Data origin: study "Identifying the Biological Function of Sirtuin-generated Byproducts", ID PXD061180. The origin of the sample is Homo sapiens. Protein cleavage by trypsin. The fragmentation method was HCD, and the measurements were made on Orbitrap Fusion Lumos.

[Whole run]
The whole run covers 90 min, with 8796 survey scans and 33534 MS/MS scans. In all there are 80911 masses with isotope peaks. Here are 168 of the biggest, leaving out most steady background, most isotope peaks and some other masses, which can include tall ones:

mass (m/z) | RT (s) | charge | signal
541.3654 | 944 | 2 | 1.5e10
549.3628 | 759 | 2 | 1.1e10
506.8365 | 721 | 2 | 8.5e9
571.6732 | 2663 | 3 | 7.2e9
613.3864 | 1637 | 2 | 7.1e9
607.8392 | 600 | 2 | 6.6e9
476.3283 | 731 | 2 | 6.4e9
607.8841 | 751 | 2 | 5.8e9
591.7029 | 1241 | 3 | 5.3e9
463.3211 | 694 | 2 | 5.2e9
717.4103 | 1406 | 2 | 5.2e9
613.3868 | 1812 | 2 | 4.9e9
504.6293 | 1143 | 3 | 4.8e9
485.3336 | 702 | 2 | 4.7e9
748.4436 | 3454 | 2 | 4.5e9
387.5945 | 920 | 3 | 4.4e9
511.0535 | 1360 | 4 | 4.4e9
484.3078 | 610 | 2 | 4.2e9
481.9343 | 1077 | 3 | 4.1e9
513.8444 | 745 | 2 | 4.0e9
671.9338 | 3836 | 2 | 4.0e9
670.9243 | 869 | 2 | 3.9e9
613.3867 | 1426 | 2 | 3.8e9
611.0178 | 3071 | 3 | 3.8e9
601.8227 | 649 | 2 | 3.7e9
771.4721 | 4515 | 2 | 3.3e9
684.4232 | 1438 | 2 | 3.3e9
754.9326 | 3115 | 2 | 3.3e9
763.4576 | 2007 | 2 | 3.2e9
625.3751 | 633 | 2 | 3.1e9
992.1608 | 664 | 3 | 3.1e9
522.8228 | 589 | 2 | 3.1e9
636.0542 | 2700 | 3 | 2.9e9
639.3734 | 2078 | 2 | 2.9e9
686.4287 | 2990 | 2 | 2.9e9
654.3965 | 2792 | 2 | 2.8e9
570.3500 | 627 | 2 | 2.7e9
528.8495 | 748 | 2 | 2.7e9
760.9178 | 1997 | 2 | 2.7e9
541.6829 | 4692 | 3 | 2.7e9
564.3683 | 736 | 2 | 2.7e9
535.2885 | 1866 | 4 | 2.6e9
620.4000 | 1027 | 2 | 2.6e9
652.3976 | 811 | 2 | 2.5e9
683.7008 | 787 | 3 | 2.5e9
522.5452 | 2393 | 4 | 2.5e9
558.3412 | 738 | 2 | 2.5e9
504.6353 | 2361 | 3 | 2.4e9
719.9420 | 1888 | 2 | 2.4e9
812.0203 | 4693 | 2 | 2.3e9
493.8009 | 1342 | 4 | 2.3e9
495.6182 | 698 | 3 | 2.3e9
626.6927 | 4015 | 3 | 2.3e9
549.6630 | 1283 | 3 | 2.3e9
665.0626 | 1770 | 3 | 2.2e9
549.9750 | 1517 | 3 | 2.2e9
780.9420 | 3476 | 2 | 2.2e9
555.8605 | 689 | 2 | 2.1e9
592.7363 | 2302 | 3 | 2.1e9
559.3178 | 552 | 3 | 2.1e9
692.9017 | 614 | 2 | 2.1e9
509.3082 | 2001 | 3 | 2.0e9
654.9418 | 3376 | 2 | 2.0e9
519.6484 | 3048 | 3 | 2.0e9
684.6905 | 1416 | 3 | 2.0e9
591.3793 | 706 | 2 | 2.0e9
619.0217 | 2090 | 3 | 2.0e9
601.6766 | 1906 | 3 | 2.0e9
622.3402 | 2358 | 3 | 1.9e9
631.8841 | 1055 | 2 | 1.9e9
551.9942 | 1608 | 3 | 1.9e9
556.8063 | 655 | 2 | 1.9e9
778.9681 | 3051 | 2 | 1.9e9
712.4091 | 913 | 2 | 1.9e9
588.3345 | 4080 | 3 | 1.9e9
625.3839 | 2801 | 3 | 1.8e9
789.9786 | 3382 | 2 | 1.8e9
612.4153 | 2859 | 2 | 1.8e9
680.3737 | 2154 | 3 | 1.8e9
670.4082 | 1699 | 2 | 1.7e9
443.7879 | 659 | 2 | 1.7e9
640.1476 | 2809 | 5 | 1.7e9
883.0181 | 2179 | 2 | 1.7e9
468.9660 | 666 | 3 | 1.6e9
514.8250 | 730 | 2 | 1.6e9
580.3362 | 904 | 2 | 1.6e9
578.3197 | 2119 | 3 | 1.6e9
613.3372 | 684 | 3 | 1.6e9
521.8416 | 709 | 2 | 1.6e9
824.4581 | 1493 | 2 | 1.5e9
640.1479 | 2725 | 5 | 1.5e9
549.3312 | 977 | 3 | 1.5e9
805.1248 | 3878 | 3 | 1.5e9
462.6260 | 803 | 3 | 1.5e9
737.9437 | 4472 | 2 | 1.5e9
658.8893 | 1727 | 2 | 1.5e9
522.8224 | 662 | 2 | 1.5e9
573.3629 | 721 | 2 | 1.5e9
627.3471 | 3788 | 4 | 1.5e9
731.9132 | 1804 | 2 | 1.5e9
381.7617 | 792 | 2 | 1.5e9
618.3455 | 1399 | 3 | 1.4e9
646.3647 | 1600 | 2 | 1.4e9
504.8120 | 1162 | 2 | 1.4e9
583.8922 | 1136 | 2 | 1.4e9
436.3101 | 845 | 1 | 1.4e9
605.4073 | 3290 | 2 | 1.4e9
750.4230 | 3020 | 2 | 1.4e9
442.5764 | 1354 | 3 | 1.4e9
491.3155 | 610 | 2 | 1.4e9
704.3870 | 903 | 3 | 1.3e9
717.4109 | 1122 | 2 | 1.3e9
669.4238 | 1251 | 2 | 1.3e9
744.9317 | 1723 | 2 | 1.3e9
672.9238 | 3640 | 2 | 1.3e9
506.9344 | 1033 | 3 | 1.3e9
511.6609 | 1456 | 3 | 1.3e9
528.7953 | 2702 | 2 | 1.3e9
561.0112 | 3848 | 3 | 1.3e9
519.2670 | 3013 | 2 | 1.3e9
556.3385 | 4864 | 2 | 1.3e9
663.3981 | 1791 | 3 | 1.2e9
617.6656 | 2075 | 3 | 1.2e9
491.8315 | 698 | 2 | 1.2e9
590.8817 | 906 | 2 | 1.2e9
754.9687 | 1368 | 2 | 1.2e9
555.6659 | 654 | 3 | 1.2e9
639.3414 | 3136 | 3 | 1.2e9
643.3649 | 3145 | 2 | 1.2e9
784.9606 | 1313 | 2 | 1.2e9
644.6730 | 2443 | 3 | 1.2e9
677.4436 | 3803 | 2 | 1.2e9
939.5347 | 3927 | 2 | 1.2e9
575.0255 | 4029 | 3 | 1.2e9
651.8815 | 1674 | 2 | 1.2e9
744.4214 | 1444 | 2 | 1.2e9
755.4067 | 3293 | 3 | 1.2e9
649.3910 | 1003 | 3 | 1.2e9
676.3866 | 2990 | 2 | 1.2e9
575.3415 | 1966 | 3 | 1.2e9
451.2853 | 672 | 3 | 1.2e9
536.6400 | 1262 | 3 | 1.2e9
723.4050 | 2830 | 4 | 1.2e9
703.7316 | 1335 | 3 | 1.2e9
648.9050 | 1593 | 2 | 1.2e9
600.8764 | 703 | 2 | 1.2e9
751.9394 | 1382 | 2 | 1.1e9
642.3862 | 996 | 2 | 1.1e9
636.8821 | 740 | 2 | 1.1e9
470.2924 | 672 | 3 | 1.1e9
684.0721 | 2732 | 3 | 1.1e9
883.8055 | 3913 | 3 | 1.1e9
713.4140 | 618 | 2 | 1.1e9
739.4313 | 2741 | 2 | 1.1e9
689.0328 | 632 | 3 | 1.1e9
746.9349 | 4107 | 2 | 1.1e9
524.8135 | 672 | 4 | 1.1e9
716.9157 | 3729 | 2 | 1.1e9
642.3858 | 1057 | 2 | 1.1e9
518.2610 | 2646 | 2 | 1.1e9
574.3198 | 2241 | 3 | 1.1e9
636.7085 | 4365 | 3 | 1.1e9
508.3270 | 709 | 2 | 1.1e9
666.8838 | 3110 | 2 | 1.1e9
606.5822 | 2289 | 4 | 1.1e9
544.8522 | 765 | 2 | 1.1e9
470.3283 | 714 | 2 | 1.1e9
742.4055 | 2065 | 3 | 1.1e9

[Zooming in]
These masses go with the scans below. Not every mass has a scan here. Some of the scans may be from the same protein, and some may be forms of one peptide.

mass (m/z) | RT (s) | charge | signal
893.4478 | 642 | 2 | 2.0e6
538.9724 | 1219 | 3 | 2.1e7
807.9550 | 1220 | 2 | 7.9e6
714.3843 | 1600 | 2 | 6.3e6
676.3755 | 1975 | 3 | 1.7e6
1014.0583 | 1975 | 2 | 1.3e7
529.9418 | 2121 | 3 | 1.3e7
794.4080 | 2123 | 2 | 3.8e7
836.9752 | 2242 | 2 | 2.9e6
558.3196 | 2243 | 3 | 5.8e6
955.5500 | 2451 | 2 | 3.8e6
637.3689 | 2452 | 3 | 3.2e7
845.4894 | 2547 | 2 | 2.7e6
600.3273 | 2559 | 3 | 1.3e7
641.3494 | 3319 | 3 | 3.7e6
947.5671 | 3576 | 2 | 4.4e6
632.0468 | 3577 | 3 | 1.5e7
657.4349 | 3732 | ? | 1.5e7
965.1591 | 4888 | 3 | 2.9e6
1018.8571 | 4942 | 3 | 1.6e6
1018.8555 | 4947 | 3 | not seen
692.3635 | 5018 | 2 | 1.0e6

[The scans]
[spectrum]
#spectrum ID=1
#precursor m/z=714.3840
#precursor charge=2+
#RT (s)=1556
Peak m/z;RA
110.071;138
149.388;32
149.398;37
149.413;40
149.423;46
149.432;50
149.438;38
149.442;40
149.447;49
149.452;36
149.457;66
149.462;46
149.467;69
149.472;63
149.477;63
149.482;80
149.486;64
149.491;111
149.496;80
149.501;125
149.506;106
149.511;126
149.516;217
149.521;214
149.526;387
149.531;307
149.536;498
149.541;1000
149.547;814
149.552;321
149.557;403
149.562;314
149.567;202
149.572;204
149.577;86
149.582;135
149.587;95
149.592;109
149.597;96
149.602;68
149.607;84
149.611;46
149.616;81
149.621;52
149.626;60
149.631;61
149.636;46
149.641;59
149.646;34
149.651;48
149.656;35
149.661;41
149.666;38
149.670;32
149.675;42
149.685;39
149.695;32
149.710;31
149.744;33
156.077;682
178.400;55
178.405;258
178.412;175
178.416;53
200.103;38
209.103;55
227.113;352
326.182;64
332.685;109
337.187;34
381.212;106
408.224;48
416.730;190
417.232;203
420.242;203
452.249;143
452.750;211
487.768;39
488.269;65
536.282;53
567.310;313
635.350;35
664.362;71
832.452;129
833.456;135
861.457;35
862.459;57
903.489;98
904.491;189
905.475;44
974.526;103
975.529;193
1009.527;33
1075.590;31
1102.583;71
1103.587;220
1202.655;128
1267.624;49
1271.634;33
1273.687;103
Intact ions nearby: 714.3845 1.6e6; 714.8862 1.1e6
Ranking:
1. (+304.21)-DFPPAAAQVAH (0.99)
Protein: Death-associated protein 1 (DAP, P51397)
Fragment ions: y1 at 156.077, y2 at 227.113, y3 at 326.182, y9 at 861.457, b1 at 420.242, b2 at 567.310, b3 at 664.362, b5 at 832.452, b6 at 903.489, b7 at 974.526, b8 at 1102.583, y2-H2O at 209.103, immonium H at 110.071, b5 13C at 833.456

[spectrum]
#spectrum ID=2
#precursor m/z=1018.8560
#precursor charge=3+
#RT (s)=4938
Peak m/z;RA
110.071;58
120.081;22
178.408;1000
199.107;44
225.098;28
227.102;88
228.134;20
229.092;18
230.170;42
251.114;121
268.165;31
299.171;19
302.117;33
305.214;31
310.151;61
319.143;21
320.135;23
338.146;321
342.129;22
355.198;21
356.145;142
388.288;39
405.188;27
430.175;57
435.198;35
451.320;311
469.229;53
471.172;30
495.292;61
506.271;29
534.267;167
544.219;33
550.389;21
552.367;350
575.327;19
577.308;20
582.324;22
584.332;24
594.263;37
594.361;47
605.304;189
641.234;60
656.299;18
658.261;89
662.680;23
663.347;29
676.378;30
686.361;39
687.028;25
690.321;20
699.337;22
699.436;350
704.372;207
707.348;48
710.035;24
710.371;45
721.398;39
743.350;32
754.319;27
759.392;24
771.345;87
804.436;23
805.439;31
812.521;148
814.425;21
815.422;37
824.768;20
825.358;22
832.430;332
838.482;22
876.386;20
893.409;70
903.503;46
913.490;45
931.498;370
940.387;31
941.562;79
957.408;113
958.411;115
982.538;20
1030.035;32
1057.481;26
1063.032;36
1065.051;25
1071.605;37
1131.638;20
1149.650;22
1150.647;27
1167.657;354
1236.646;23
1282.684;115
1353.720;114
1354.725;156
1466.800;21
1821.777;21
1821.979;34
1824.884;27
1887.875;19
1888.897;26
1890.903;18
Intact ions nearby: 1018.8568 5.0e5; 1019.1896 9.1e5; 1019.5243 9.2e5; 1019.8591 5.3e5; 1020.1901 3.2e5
Ranking:
1. (+42.01)-AHSPVAVQVPGM(+15.99)QNNIADPEELFTK(+304.21) (0.99)
Protein: Serine/threonine-protein kinase 26 (STK26, Q9P289)
Fragment ions: y1 at 451.320, y2 at 552.367, y3 at 699.436, y4 at 812.521, y5 at 941.562, y7 at 1167.657, y7 2+ at 584.332, y8 at 1282.684, y9 at 1353.720, y10 at 1466.800, b2 at 251.114, b3 at 338.146, b4 at 435.198, b5 at 534.267, b6 at 605.304, b7 at 704.372, b8 at 832.430, b9 at 931.498, y7-H2O at 1149.650, y7-H2O 2+ at 575.327, b3-H2O at 320.135, b7-H2O at 686.361, b8-H2O at 814.425, b9-H2O at 913.490, b10-NH3 2+ at 506.271, a3 at 310.151, a6 at 577.308, a7 at 676.378, a8 at 804.436, a9 at 903.503, internal-PE-CO at 199.107, internal-HS at 225.098, internal-PE at 227.102, internal-VQ at 228.134, internal-NN at 229.092, internal-PVA at 268.165, internal-AVQ at 299.171, internal-PGM(+15.99) at 302.117, internal-DPE at 342.129, internal-SPVA at 355.198, internal-PEE at 356.145, internal-PGM(+15.99)Q at 430.175, internal-PEEL at 469.229, internal-DPEE at 471.172, internal-PVAVQ at 495.292, internal-PGM(+15.99)QN at 544.219, internal-PVAVQV at 594.361, internal-PGM(+15.99)QNN at 658.261, immonium H at 110.071, immonium F at 120.081, cleaved tag at 305.214, y7-H2O 13C at 1150.647, y9 13C at 1354.725

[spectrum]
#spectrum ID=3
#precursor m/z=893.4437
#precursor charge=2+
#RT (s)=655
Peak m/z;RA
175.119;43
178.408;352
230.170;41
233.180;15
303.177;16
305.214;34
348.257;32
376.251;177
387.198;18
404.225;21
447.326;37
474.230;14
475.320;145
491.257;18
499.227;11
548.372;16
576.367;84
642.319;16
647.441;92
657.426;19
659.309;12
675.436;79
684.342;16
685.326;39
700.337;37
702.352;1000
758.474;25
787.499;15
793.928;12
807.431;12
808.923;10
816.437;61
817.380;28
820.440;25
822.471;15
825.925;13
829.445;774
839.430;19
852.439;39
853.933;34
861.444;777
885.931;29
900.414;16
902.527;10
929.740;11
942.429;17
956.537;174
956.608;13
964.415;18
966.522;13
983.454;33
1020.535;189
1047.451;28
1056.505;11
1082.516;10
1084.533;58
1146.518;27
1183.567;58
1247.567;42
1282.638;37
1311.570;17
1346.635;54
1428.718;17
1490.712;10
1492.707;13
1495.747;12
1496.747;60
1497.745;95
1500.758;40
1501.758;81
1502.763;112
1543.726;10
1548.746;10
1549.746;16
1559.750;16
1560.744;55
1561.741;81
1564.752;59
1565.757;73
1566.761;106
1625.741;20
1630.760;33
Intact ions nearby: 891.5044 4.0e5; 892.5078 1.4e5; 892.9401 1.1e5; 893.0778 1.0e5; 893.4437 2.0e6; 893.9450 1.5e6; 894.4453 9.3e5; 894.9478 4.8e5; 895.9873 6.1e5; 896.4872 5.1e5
Ranking:
1. (+304.21)-AVTVM(+15.99)M(+15.99)DPNSTQR (0.99)
Protein: Exportin-5 (XPO5, Q9HAV4)
Fragment ions: y1 at 175.119, y2 at 303.177, y3 at 404.225, y4 at 491.257, y6 at 702.352, y7 at 817.380, y8 at 964.415, y11 at 1311.570, b1 at 376.251, b2 at 475.320, b3 at 576.367, b4 at 675.436, b5 at 822.471, b7 at 1084.533, y3-NH3 at 387.198, y4-NH3 at 474.230, y6-H2O at 684.342, y6-NH3 at 685.326, y8-CH4SO at 900.414, y9-CH4SO at 1047.451, y10-CH4SO at 1146.518, y11-CH4SO at 1247.567, y12-CH4SO at 1346.635, b4-H2O at 657.426, b5-CH4SO at 758.474, b7-CH4SO at 1020.535, a1 at 348.257, a2 at 447.326, a3 at 548.372, a4 at 647.441, prec-CH4SO 2+ at 861.444, cleaved tag at 305.214

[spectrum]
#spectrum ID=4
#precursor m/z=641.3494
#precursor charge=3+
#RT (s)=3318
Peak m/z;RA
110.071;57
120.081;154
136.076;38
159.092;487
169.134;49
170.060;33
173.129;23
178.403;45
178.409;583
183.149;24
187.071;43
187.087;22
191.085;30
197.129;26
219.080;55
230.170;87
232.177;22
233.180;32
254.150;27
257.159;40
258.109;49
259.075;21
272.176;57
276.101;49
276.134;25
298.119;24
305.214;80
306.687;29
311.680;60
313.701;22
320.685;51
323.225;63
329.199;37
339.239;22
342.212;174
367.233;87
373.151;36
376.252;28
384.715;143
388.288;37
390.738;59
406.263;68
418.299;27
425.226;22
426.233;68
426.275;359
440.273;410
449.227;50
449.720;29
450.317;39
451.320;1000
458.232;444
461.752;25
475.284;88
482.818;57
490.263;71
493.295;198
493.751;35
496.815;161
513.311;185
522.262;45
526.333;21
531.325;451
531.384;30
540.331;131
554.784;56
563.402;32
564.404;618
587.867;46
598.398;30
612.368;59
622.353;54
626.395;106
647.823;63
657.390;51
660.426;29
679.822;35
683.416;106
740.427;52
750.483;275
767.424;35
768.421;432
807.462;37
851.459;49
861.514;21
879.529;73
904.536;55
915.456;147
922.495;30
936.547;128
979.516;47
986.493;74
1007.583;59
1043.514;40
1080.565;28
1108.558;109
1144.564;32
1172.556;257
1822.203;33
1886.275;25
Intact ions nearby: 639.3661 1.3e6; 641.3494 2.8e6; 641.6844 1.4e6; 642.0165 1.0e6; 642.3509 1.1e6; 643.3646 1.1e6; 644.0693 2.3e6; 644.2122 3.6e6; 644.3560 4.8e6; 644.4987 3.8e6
Ranking:
1. (+304.21)-TSFQM(+15.99)AGEWLK(+304.21) (0.99)
Protein: Exportin-5 (XPO5, Q9HAV4)
Fragment ions: y1 at 451.320, y2 at 564.404, y3 at 750.483, y4 at 879.529, y5 at 936.547, y6 at 1007.583, b1 at 406.263, b2 at 493.295, b4 at 768.421, b5 at 915.456, b6 at 986.493, b7 at 1043.514, b8 at 1172.556, y3-NH3 2+ at 367.233, y4-H2O at 861.514, b2-H2O at 475.284, b3-H2O at 622.353, b5-CH4SO at 851.459, b6-CH4SO at 922.495, b7-CH4SO at 979.516, b8-CH4SO at 1108.558, a3 at 612.368, a4 at 740.427, a8 at 1144.564, internal-GE at 187.071, internal-M(+15.99)A-CO at 191.085, internal-M(+15.99)A at 219.080, internal-AGE at 258.109, internal-QM(+15.99) at 276.101, internal-FQ at 276.134, internal-GEW at 373.151, immonium F at 120.081, immonium W at 159.092, cleaved tag at 305.214

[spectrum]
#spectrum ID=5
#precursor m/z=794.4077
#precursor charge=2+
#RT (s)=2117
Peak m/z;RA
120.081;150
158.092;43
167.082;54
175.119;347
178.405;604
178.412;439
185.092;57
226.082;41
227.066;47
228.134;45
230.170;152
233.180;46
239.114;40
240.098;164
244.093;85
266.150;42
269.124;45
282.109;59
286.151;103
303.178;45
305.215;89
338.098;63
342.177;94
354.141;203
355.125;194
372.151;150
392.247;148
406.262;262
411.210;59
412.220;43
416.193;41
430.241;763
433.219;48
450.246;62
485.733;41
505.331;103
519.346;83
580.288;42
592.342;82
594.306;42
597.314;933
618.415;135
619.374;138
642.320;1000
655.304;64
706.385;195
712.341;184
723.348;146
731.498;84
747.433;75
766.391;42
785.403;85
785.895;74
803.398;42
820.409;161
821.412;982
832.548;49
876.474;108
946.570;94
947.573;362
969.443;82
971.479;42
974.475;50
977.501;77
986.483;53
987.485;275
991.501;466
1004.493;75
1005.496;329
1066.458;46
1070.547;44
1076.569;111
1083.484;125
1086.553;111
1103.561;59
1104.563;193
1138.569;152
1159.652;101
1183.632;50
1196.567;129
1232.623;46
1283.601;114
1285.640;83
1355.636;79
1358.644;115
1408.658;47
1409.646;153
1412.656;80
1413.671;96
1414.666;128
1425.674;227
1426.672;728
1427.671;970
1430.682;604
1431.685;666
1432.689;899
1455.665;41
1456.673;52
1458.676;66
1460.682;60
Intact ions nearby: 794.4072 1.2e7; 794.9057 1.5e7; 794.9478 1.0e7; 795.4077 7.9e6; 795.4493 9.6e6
Ranking:
1. (+304.21)-SLNQEDFFQR (0.99)
Protein: GA-binding protein alpha chain (GABPA, Q06546)
Fragment ions: y1 at 175.119, y2 at 303.178, y3 at 450.246, y4 at 597.314, y5 at 712.341, y7 at 969.443, y8 at 1083.484, y9 at 1196.567, b1 at 392.247, b2 at 505.331, b3 at 619.374, b4 at 747.433, b5 at 876.474, b6 at 991.501, b7 at 1138.569, b8 at 1285.640, y1-NH3 at 158.092, y2-NH3 at 286.151, y3-NH3 at 433.219, y4-NH3 at 580.288, y8-NH3 at 1066.458, b6-NH3 at 974.475, prec-H2O 2+ at 785.403, prec-NH3 2+ at 785.895, internal-NQE-H2O at 354.141, internal-NQE at 372.151, immonium F at 120.081, cleaved tag at 305.215

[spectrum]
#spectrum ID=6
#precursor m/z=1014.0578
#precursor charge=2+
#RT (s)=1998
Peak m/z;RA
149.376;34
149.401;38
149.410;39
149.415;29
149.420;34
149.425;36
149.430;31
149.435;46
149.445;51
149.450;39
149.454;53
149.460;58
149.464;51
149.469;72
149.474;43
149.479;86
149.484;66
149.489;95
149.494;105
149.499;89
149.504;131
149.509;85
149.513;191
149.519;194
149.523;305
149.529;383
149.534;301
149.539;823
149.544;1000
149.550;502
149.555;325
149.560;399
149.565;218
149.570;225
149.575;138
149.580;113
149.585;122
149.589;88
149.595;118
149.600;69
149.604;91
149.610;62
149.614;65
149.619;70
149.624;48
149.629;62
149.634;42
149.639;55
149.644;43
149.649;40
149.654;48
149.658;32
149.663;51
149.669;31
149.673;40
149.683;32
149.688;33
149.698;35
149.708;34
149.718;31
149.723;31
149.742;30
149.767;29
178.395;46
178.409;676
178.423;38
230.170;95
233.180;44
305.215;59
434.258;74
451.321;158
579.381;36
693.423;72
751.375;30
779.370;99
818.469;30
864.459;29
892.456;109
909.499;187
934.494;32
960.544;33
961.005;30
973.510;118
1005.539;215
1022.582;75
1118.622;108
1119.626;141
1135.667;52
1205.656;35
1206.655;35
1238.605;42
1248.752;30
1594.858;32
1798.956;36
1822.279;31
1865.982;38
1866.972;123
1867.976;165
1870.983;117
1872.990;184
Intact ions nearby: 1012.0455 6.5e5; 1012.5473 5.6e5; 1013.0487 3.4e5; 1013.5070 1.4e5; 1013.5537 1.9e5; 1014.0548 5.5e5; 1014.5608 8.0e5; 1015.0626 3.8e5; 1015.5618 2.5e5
Ranking:
1. (+304.21)-EC(+57.02)GQLLISENQK(+304.21) (0.90)
Protein: PHD finger protein 6 (PHF6, Q8IWS0)
Fragment ions: y1 at 451.321, y2 at 579.381, y3 at 693.423, y5 at 909.499, y6 at 1022.582, y7 at 1135.667, y8 at 1248.752, b1 at 434.258, b4 at 779.370, b5 at 892.456, b6 at 1005.539, b7 at 1118.622, b8 at 1205.656, a4 at 751.375, a5 at 864.459, cleaved tag at 305.215, b7 13C at 1119.626, b8 13C at 1206.655

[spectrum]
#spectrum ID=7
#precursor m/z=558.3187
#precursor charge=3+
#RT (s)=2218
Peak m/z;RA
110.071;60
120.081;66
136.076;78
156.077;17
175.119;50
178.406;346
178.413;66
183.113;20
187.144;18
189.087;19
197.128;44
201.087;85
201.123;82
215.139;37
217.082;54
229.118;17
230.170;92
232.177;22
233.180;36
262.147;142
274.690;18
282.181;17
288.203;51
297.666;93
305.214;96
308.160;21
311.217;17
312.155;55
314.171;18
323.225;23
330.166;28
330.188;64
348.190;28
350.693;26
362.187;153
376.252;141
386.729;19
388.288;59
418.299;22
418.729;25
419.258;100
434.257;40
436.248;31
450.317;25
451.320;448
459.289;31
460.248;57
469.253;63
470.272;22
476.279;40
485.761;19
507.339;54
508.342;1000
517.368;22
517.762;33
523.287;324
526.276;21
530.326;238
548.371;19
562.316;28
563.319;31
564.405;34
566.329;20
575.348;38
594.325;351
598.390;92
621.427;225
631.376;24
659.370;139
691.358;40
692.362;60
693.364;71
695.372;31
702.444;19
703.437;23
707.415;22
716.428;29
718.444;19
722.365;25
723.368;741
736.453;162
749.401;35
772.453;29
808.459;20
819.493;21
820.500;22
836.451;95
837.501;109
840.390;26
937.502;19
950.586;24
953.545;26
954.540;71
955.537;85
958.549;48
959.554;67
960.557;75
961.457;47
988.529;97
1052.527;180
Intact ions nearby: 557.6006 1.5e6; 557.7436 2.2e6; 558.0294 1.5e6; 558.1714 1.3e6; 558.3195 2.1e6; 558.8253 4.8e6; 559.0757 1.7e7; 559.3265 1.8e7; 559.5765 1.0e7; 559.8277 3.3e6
Ranking:
1. (+304.21)-AM(+15.99)AELTDLGK(+304.21) (0.99)
Protein: Exportin-5 (XPO5, Q9HAV4)
Fragment ions: y1 at 451.320, y2 at 508.342, y3 at 621.427, y3 2+ at 311.217, y4 at 736.453, y5 at 837.501, y5 2+ at 419.258, y6 at 950.586, b1 at 376.252, b2 at 523.287, b3 at 594.325, b4 at 723.368, b5 at 836.451, b6 at 937.502, b7 at 1052.527, y4-H2O at 718.444, y5-H2O at 819.493, b2-CH4SO at 459.289, b3-CH4SO at 530.326, b4-CH4SO at 659.370, b5-CH4SO at 772.453, b7-CH4SO at 988.529, a3 at 566.329, a4 at 695.372, a5 at 808.459, internal-LT-CO at 187.144, internal-TD-CO at 189.087, internal-LT-H2O at 197.128, internal-AE at 201.087, internal-DL-CO at 201.123, internal-LT at 215.139, internal-TD at 217.082, internal-DL at 229.118, internal-LTD-H2O at 312.155, internal-AEL at 314.171, internal-LTD at 330.166, cleaved tag at 305.214, y5-H2O 13C at 820.500

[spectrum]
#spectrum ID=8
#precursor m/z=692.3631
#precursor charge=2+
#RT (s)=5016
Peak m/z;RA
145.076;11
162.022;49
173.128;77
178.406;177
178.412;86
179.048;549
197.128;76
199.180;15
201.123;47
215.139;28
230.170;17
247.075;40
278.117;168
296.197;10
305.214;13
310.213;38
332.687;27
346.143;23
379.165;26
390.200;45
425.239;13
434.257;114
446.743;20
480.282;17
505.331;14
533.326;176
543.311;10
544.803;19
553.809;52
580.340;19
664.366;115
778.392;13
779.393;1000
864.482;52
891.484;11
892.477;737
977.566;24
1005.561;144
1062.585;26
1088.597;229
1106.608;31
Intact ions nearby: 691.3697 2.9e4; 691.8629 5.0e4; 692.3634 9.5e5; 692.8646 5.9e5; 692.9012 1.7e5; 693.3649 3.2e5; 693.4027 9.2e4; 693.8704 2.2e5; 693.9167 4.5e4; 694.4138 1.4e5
Ranking:
1. (+304.21)-EVMDLITVC(+57.02) (0.99)
Protein: Exportin-5 (XPO5, Q9HAV4)
Fragment ions: y1 at 179.048, y2 at 278.117, y3 at 379.165, b1 at 434.257, b2 at 533.326, b3 at 664.366, b4 at 779.393, b5 at 892.477, b6 at 1005.561, b7 at 1106.608, b7-H2O at 1088.597, a2 at 505.331, a5 at 864.482, a6 at 977.566, internal-TV-CO at 173.128, internal-IT-H2O at 197.128, internal-TV at 201.123, internal-IT at 215.139, internal-MD at 247.075, internal-VMD at 346.143, cleaved tag at 305.214

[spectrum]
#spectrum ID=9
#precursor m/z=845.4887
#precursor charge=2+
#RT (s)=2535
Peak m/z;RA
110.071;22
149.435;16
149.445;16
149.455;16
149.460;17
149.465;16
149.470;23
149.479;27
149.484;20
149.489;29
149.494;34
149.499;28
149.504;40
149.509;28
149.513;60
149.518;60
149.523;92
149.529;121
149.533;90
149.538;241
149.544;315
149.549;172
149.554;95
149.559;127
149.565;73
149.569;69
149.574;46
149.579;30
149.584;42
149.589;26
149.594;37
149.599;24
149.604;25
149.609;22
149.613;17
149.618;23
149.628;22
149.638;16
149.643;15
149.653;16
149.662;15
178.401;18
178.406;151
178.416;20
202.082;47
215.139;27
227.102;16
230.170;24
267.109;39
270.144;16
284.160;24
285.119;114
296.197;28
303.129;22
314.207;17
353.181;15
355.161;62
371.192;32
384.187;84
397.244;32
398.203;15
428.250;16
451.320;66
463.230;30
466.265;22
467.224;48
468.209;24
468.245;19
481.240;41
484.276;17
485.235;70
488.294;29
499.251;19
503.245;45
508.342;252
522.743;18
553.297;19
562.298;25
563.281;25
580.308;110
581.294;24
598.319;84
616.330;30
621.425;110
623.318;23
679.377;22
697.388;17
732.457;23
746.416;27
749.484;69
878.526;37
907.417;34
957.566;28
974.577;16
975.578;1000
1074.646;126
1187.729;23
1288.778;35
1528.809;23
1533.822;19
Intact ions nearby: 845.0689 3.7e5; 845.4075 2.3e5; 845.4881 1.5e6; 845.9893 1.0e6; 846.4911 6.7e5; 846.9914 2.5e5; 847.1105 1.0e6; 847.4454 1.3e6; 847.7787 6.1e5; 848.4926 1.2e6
Ranking:
1. NSTVTLVPEQIGK(+304.21) (0.99)
Protein: TOM1-like protein 1 (TOM1L1, O75674)
Fragment ions: y1 at 451.320, y2 at 508.342, y3 at 621.425, y4 at 749.484, y5 at 878.526, y6 at 975.578, y6 2+ at 488.294, y7 at 1074.646, y8 at 1187.729, y9 at 1288.778, b2 at 202.082, b3 at 303.129, b5 at 503.245, b6 at 616.330, y4-NH3 at 732.457, y6-H2O at 957.566, b3-H2O at 285.119, b4-H2O at 384.187, b5-H2O at 485.235, b6-H2O at 598.319, b7-H2O at 697.388, internal-TL at 215.139, internal-PE at 227.102, internal-VTL-H2O at 296.197, internal-VTL at 314.207, internal-EQI-H2O at 353.181, internal-PEQ at 355.161, internal-EQI at 371.192, internal-PEQI at 468.245

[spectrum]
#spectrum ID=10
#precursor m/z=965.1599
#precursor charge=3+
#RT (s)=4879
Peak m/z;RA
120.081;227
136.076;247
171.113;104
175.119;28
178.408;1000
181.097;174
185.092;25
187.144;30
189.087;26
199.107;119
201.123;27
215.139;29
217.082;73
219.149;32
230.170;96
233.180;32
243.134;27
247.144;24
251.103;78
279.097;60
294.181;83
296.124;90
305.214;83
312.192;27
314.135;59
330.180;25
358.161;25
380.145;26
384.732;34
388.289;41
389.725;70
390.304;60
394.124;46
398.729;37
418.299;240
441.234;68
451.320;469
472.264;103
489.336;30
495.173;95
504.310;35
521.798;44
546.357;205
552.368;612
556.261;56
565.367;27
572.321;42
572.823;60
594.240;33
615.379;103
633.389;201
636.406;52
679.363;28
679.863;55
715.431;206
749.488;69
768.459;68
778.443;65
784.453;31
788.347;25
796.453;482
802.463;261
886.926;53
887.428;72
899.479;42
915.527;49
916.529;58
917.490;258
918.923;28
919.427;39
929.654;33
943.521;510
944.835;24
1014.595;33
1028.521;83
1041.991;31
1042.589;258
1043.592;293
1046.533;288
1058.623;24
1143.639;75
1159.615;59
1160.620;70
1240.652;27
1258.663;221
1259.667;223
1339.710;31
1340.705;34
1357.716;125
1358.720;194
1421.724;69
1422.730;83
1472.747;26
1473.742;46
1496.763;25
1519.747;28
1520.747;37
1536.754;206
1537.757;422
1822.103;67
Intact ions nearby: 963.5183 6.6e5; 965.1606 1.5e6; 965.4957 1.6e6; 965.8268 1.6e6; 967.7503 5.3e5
Ranking:
1. (+304.21)-IQSYFVTDYDPTIEDSYTK(+304.21) (0.50)
2. (+304.21)-LQSYFVTDYDPTIEDSYTK(+304.21) (0.50)
The sequence fits with Ile and with Leu.
Protein: Ras-related protein R-Ras2 (RRAS2, P62070)
Fragment ions (first sequence): y1 at 451.320, y2 at 552.368, y3 at 715.431, y4 at 802.463, y5 at 917.490, y6 at 1046.533, y7 at 1159.615, y9 at 1357.716, y9 2+ at 679.363, y10 at 1472.747, b1 at 418.299, b2 at 546.357, b3 at 633.389, b4 at 796.453, b5 at 943.521, b6 at 1042.589, b7 at 1143.639, b8 at 1258.663, b9 at 1421.724, b10 at 1536.754, y4-H2O at 784.453, y5-H2O at 899.479, y6-H2O at 1028.521, y9-H2O at 1339.710, b3-H2O at 615.379, b4-H2O at 778.443, b8-H2O at 1240.652, a1 at 390.304, a4 at 768.459, a5 at 915.527, a6 at 1014.595, internal-PT-CO at 171.113, internal-PT-H2O at 181.097, internal-TI-CO at 187.144, internal-TD-CO at 189.087, internal-PT at 199.107, internal-VT at 201.123, internal-TI at 215.139, internal-TD at 217.082, internal-FV-CO at 219.149, internal-IE at 243.134, internal-FV at 247.144, internal-SY at 251.103, internal-DY at 279.097, internal-PTI-H2O at 294.181, internal-DPT-H2O at 296.124, internal-PTI at 312.192, internal-DPT at 314.135, internal-IED at 358.161, internal-TDY at 380.145, internal-DYD at 394.124, internal-PTIE at 441.234, internal-TDYD at 495.173, internal-PTIED at 556.261, immonium F at 120.081, immonium Y at 136.076, cleaved tag at 305.214, b6 13C at 1043.592, y7 13C at 1160.620, b8 13C at 1259.667, y9-H2O 13C at 1340.705, y9 13C at 1358.720, b9 13C at 1422.730, y10 13C at 1473.742

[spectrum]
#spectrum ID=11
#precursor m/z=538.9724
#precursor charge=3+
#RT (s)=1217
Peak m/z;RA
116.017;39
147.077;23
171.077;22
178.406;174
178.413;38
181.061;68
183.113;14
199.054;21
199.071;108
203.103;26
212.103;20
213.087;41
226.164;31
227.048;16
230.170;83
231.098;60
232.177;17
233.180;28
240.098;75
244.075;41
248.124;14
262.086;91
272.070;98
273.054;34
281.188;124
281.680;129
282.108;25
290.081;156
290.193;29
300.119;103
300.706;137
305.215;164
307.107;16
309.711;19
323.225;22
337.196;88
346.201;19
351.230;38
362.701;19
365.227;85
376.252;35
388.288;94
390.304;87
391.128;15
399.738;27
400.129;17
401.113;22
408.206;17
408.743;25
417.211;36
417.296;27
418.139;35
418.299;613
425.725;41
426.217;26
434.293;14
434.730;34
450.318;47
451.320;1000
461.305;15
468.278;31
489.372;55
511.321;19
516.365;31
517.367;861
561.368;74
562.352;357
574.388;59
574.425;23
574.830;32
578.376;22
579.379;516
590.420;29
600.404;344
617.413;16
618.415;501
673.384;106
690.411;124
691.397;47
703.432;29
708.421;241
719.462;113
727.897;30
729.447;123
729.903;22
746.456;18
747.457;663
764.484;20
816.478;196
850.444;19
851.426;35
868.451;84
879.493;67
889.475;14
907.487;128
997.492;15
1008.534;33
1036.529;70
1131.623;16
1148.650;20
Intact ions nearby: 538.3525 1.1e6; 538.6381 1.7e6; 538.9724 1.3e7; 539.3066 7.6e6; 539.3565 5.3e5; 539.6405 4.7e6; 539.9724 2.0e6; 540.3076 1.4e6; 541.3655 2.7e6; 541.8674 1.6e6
Ranking:
1. (+304.21)-LVTEC(+57.02)EQK(+304.21) (0.99)
Protein: GA-binding protein alpha chain (GABPA, Q06546)
Fragment ions: y1 at 451.320, y1 2+ at 226.164, y2 at 579.379, y2 2+ at 290.193, y3 at 708.421, y4 at 868.451, y4 2+ at 434.730, y5 at 997.492, b1 at 418.299, b2 at 517.367, b3 at 618.415, b4 at 747.457, b5 at 907.487, b6 at 1036.529, y1-NH3 at 434.293, y2-H2O at 561.368, y2-NH3 at 562.352, y2-NH3 2+ at 281.680, y3-H2O at 690.411, y3-NH3 at 691.397, y3-NH3 2+ at 346.201, y4-H2O at 850.444, y4-NH3 at 851.426, y4-H2O 2+ at 425.725, y4-NH3 2+ at 426.217, b3-H2O at 600.404, b4-H2O at 729.447, b5-H2O at 889.475, a1 at 390.304, a2 at 489.372, a3 at 590.420, a4 at 719.462, a5 at 879.493, a6 at 1008.534, internal-TE-CO at 203.103, internal-TE-H2O at 213.087, internal-TE at 231.098, internal-EC(+57.02)-CO at 262.086, internal-EC(+57.02)-H2O at 272.070, internal-EC(+57.02) at 290.081, internal-TEC(+57.02) at 391.128, internal-C(+57.02)EQ-H2O at 400.129, internal-C(+57.02)EQ at 418.139, cleaved tag at 305.215

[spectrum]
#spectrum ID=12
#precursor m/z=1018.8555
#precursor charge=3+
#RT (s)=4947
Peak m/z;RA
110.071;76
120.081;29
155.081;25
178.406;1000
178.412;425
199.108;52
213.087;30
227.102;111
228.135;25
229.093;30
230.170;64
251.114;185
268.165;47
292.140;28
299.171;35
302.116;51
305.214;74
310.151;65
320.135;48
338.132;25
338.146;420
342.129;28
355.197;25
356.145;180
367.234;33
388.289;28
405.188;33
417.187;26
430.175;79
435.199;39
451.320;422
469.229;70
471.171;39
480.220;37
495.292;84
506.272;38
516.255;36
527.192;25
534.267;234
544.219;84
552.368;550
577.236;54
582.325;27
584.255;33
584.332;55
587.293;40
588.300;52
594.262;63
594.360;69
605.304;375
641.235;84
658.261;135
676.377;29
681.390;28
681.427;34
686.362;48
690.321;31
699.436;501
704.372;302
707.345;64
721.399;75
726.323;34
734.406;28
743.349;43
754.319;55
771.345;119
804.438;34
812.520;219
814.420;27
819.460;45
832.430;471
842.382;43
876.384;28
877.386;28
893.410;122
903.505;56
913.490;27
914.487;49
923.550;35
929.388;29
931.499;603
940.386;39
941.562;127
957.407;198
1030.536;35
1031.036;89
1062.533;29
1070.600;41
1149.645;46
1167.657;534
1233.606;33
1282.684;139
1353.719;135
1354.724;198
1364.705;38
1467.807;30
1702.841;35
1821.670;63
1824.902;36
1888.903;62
Same precursor as scan 2 and at about the same time. Shared peaks include scan 2's y2, y3, y4, y5, y7, y7 2+, y8 and y9.
Ranking:
1. (+42.01)-AHSPVAVQVPGM(+15.99)QNNIADPEELFTK(+304.21) (0.99)
Protein: Serine/threonine-protein kinase 26 (STK26, Q9P289)
Fragment ions: y1 at 451.320, y2 at 552.368, y3 at 699.436, y4 at 812.520, y5 at 941.562, y6 at 1070.600, y7 at 1167.657, y7 2+ at 584.332, y8 at 1282.684, y9 at 1353.719, y16 2+ at 1062.533, b2 at 251.114, b3 at 338.146, b4 at 435.199, b5 at 534.267, b6 at 605.304, b7 at 704.372, b8 at 832.430, b9 at 931.499, y3-H2O at 681.427, y5-H2O at 923.550, y7-H2O at 1149.645, y16-CH4SO 2+ at 1030.536, b3-H2O at 320.135, b4-H2O at 417.187, b5-H2O at 516.255, b6-H2O at 587.293, b7-H2O at 686.362, b8-H2O at 814.420, b9-H2O at 913.490, a3 at 310.151, a5 at 506.272, a7 at 676.377, a8 at 804.438, a9 at 903.505, internal-PG at 155.081, internal-PE-CO at 199.108, internal-DP at 213.087, internal-PE at 227.102, internal-VQ at 228.135, internal-NN at 229.093, internal-PVA at 268.165, internal-AVQ at 299.171, internal-PGM(+15.99) at 302.116, internal-PEE-H2O at 338.132, internal-DPE at 342.129, internal-SPVA at 355.197, internal-PEE at 356.145, internal-PVAV at 367.234, internal-PGM(+15.99)Q at 430.175, internal-PEEL at 469.229, internal-DPEE at 471.171, internal-PVAVQ at 495.292, internal-PGM(+15.99)QN at 544.219, internal-PVAVQV at 594.360, internal-PGM(+15.99)QNN at 658.261, immonium H at 110.071, immonium F at 120.081, cleaved tag at 305.214, y9 13C at 1354.724

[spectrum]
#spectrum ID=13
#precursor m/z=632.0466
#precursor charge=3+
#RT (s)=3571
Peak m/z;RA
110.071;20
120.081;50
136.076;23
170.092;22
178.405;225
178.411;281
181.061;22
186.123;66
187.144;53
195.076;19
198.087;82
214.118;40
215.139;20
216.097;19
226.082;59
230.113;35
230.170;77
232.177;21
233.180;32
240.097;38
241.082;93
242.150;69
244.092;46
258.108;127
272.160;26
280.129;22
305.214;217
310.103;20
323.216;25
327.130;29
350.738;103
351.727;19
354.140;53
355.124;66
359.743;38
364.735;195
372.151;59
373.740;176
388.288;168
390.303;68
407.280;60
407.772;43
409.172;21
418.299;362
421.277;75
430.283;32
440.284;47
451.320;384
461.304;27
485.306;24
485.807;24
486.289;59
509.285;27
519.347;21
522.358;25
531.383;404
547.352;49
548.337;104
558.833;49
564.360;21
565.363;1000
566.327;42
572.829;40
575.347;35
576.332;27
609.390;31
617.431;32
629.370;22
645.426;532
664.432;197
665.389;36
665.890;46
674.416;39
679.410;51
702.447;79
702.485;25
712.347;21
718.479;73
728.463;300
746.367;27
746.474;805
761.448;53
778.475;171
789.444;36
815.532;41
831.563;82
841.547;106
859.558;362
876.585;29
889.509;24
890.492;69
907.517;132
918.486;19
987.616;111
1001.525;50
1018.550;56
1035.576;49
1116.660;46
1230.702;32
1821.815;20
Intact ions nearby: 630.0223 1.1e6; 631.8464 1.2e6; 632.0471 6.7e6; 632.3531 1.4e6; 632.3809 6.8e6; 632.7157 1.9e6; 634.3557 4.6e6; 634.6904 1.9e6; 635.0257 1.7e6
Ranking:
1. (+304.21)-LLNTLQENVNK(+304.21) (0.99)
Protein: Exportin-5 (XPO5, Q9HAV4)
Fragment ions: y1 at 451.320, y2 at 565.363, y3 at 664.432, y4 at 778.475, y5 at 907.517, y6 at 1035.576, b1 at 418.299, b2 at 531.383, b3 at 645.426, b4 at 746.474, b5 at 859.558, b6 at 987.616, b7 at 1116.660, b8 at 1230.702, y2-H2O at 547.352, y2-NH3 at 548.337, y4-NH3 at 761.448, y5-H2O at 889.509, y5-NH3 at 890.492, y6-NH3 at 1018.550, y6-H2O 2+ at 509.285, b4-H2O at 728.463, b5-H2O at 841.547, a1 at 390.303, a3 at 617.431, a4 at 718.479, a5 at 831.563, internal-NV-CO at 186.123, internal-TL-CO at 187.144, internal-NT-H2O at 198.087, internal-NV at 214.118, internal-TL at 215.139, internal-NT at 216.097, internal-EN-H2O at 226.082, internal-QE-CO at 230.113, internal-QE-H2O at 240.097, internal-LQ at 242.150, internal-EN at 244.092, internal-QE at 258.108, internal-QEN-H2O at 354.140, internal-QEN at 372.151, cleaved tag at 305.214

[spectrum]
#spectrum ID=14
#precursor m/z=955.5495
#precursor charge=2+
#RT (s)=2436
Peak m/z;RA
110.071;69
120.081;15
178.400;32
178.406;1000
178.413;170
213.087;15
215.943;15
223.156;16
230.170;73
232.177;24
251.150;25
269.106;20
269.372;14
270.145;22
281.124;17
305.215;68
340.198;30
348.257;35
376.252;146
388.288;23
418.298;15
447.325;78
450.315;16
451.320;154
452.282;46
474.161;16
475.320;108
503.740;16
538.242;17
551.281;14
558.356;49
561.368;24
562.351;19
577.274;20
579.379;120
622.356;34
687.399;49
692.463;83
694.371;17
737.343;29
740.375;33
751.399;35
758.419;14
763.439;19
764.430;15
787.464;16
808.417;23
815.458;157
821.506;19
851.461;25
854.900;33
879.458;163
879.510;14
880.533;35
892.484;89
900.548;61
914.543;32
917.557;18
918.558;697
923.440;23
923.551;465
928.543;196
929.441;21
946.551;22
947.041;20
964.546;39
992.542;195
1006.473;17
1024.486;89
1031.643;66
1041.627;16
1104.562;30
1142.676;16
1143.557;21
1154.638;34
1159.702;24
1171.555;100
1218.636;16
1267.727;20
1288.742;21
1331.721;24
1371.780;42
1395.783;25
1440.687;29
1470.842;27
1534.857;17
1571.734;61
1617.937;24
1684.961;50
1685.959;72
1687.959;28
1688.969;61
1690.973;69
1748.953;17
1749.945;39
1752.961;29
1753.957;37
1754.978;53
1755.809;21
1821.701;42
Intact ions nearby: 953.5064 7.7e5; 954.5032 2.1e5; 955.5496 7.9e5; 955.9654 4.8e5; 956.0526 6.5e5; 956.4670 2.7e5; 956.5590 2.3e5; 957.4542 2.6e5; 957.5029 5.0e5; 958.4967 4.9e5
Ranking:
1. (+304.21)-AVM(+15.99)EQIPEIQK(+304.21) (0.99)
Protein: Exportin-5 (XPO5, Q9HAV4)
Fragment ions: y1 at 451.320, y2 at 579.379, y3 at 692.463, y4 at 821.506, y5 at 918.558, y6 at 1031.643, y7 at 1159.702, y8 at 1288.742, y10 at 1534.857, b1 at 376.252, b2 at 475.320, b3 at 622.356, b4 at 751.399, b5 at 879.458, b6 at 992.542, b8 at 1218.636, b9 at 1331.721, y2-H2O at 561.368, y2-NH3 at 562.351, y5-H2O at 900.548, y7-NH3 at 1142.676, y9-CH4SO at 1371.780, y10-CH4SO at 1470.842, b3-CH4SO at 558.356, b4-CH4SO at 687.399, b5-CH4SO at 815.458, b6-CH4SO at 928.543, b8-CH4SO at 1154.638, b9-CH4SO at 1267.727, b10-CH4SO at 1395.783, a1 at 348.257, a2 at 447.325, a5 at 851.461, a6 at 964.546, prec-CH4SO 2+ at 923.551, prec-H2O 2+ at 946.551, prec-NH3 2+ at 947.041, cleaved tag at 305.215

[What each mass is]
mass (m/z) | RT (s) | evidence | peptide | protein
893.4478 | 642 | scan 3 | (+304.21)-AVTVM(+15.99)M(+15.99)DPNSTQR | XPO5
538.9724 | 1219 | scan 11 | (+304.21)-LVTEC(+57.02)EQK(+304.21) | GABPA
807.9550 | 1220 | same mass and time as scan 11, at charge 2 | (+304.21)-LVTEC(+57.02)EQK(+304.21) | GABPA
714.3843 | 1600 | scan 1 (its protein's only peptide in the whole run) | (+304.21)-DFPPAAAQVAH | DAP (rests on one peptide)
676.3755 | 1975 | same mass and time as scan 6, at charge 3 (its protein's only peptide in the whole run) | (+304.21)-EC(+57.02)GQLLISENQK(+304.21) | PHF6 (rests on one peptide)
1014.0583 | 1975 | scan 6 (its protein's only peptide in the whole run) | (+304.21)-EC(+57.02)GQLLISENQK(+304.21) | PHF6 (rests on one peptide)
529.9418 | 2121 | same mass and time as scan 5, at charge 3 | (+304.21)-SLNQEDFFQR | GABPA
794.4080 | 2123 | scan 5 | (+304.21)-SLNQEDFFQR | GABPA
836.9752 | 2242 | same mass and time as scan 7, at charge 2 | (+304.21)-AM(+15.99)AELTDLGK(+304.21) | XPO5
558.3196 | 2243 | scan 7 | (+304.21)-AM(+15.99)AELTDLGK(+304.21) | XPO5
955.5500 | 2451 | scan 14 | (+304.21)-AVM(+15.99)EQIPEIQK(+304.21) | XPO5
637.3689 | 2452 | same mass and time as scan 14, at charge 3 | (+304.21)-AVM(+15.99)EQIPEIQK(+304.21) | XPO5
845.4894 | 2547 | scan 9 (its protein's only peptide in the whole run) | NSTVTLVPEQIGK(+304.21) | TOM1L1 (rests on one peptide)
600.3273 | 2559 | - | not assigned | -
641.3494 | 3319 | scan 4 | (+304.21)-TSFQM(+15.99)AGEWLK(+304.21) | XPO5
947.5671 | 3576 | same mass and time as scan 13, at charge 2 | (+304.21)-LLNTLQENVNK(+304.21) | XPO5
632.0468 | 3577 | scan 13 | (+304.21)-LLNTLQENVNK(+304.21) | XPO5
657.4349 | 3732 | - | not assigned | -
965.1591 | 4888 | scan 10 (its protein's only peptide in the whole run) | (+304.21)-IQSYFVTDYDPTIEDSYTK(+304.21) (I or L uncertain) | RRAS2 (rests on one peptide)
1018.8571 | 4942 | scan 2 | (+42.01)-AHSPVAVQVPGM(+15.99)QNNIADPEELFTK(+304.21) | STK26
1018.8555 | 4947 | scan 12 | (+42.01)-AHSPVAVQVPGM(+15.99)QNNIADPEELFTK(+304.21) | STK26
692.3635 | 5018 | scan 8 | (+304.21)-EVMDLITVC(+57.02) | XPO5

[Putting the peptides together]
- Scans 3, 4, 7, 8, 13 and 14: 6 peptides of Exportin-5 (XPO5, Q9HAV4). These scans cover residues 16-28, 193-203, 457-467, 968-976, 1007-1016 and 1113-1123 of its 1204 residues.
- Scans 5 and 11: 2 peptides of GA-binding protein alpha chain (GABPA, Q06546). These scans cover residues 224-233 and 417-424 of its 454 residues.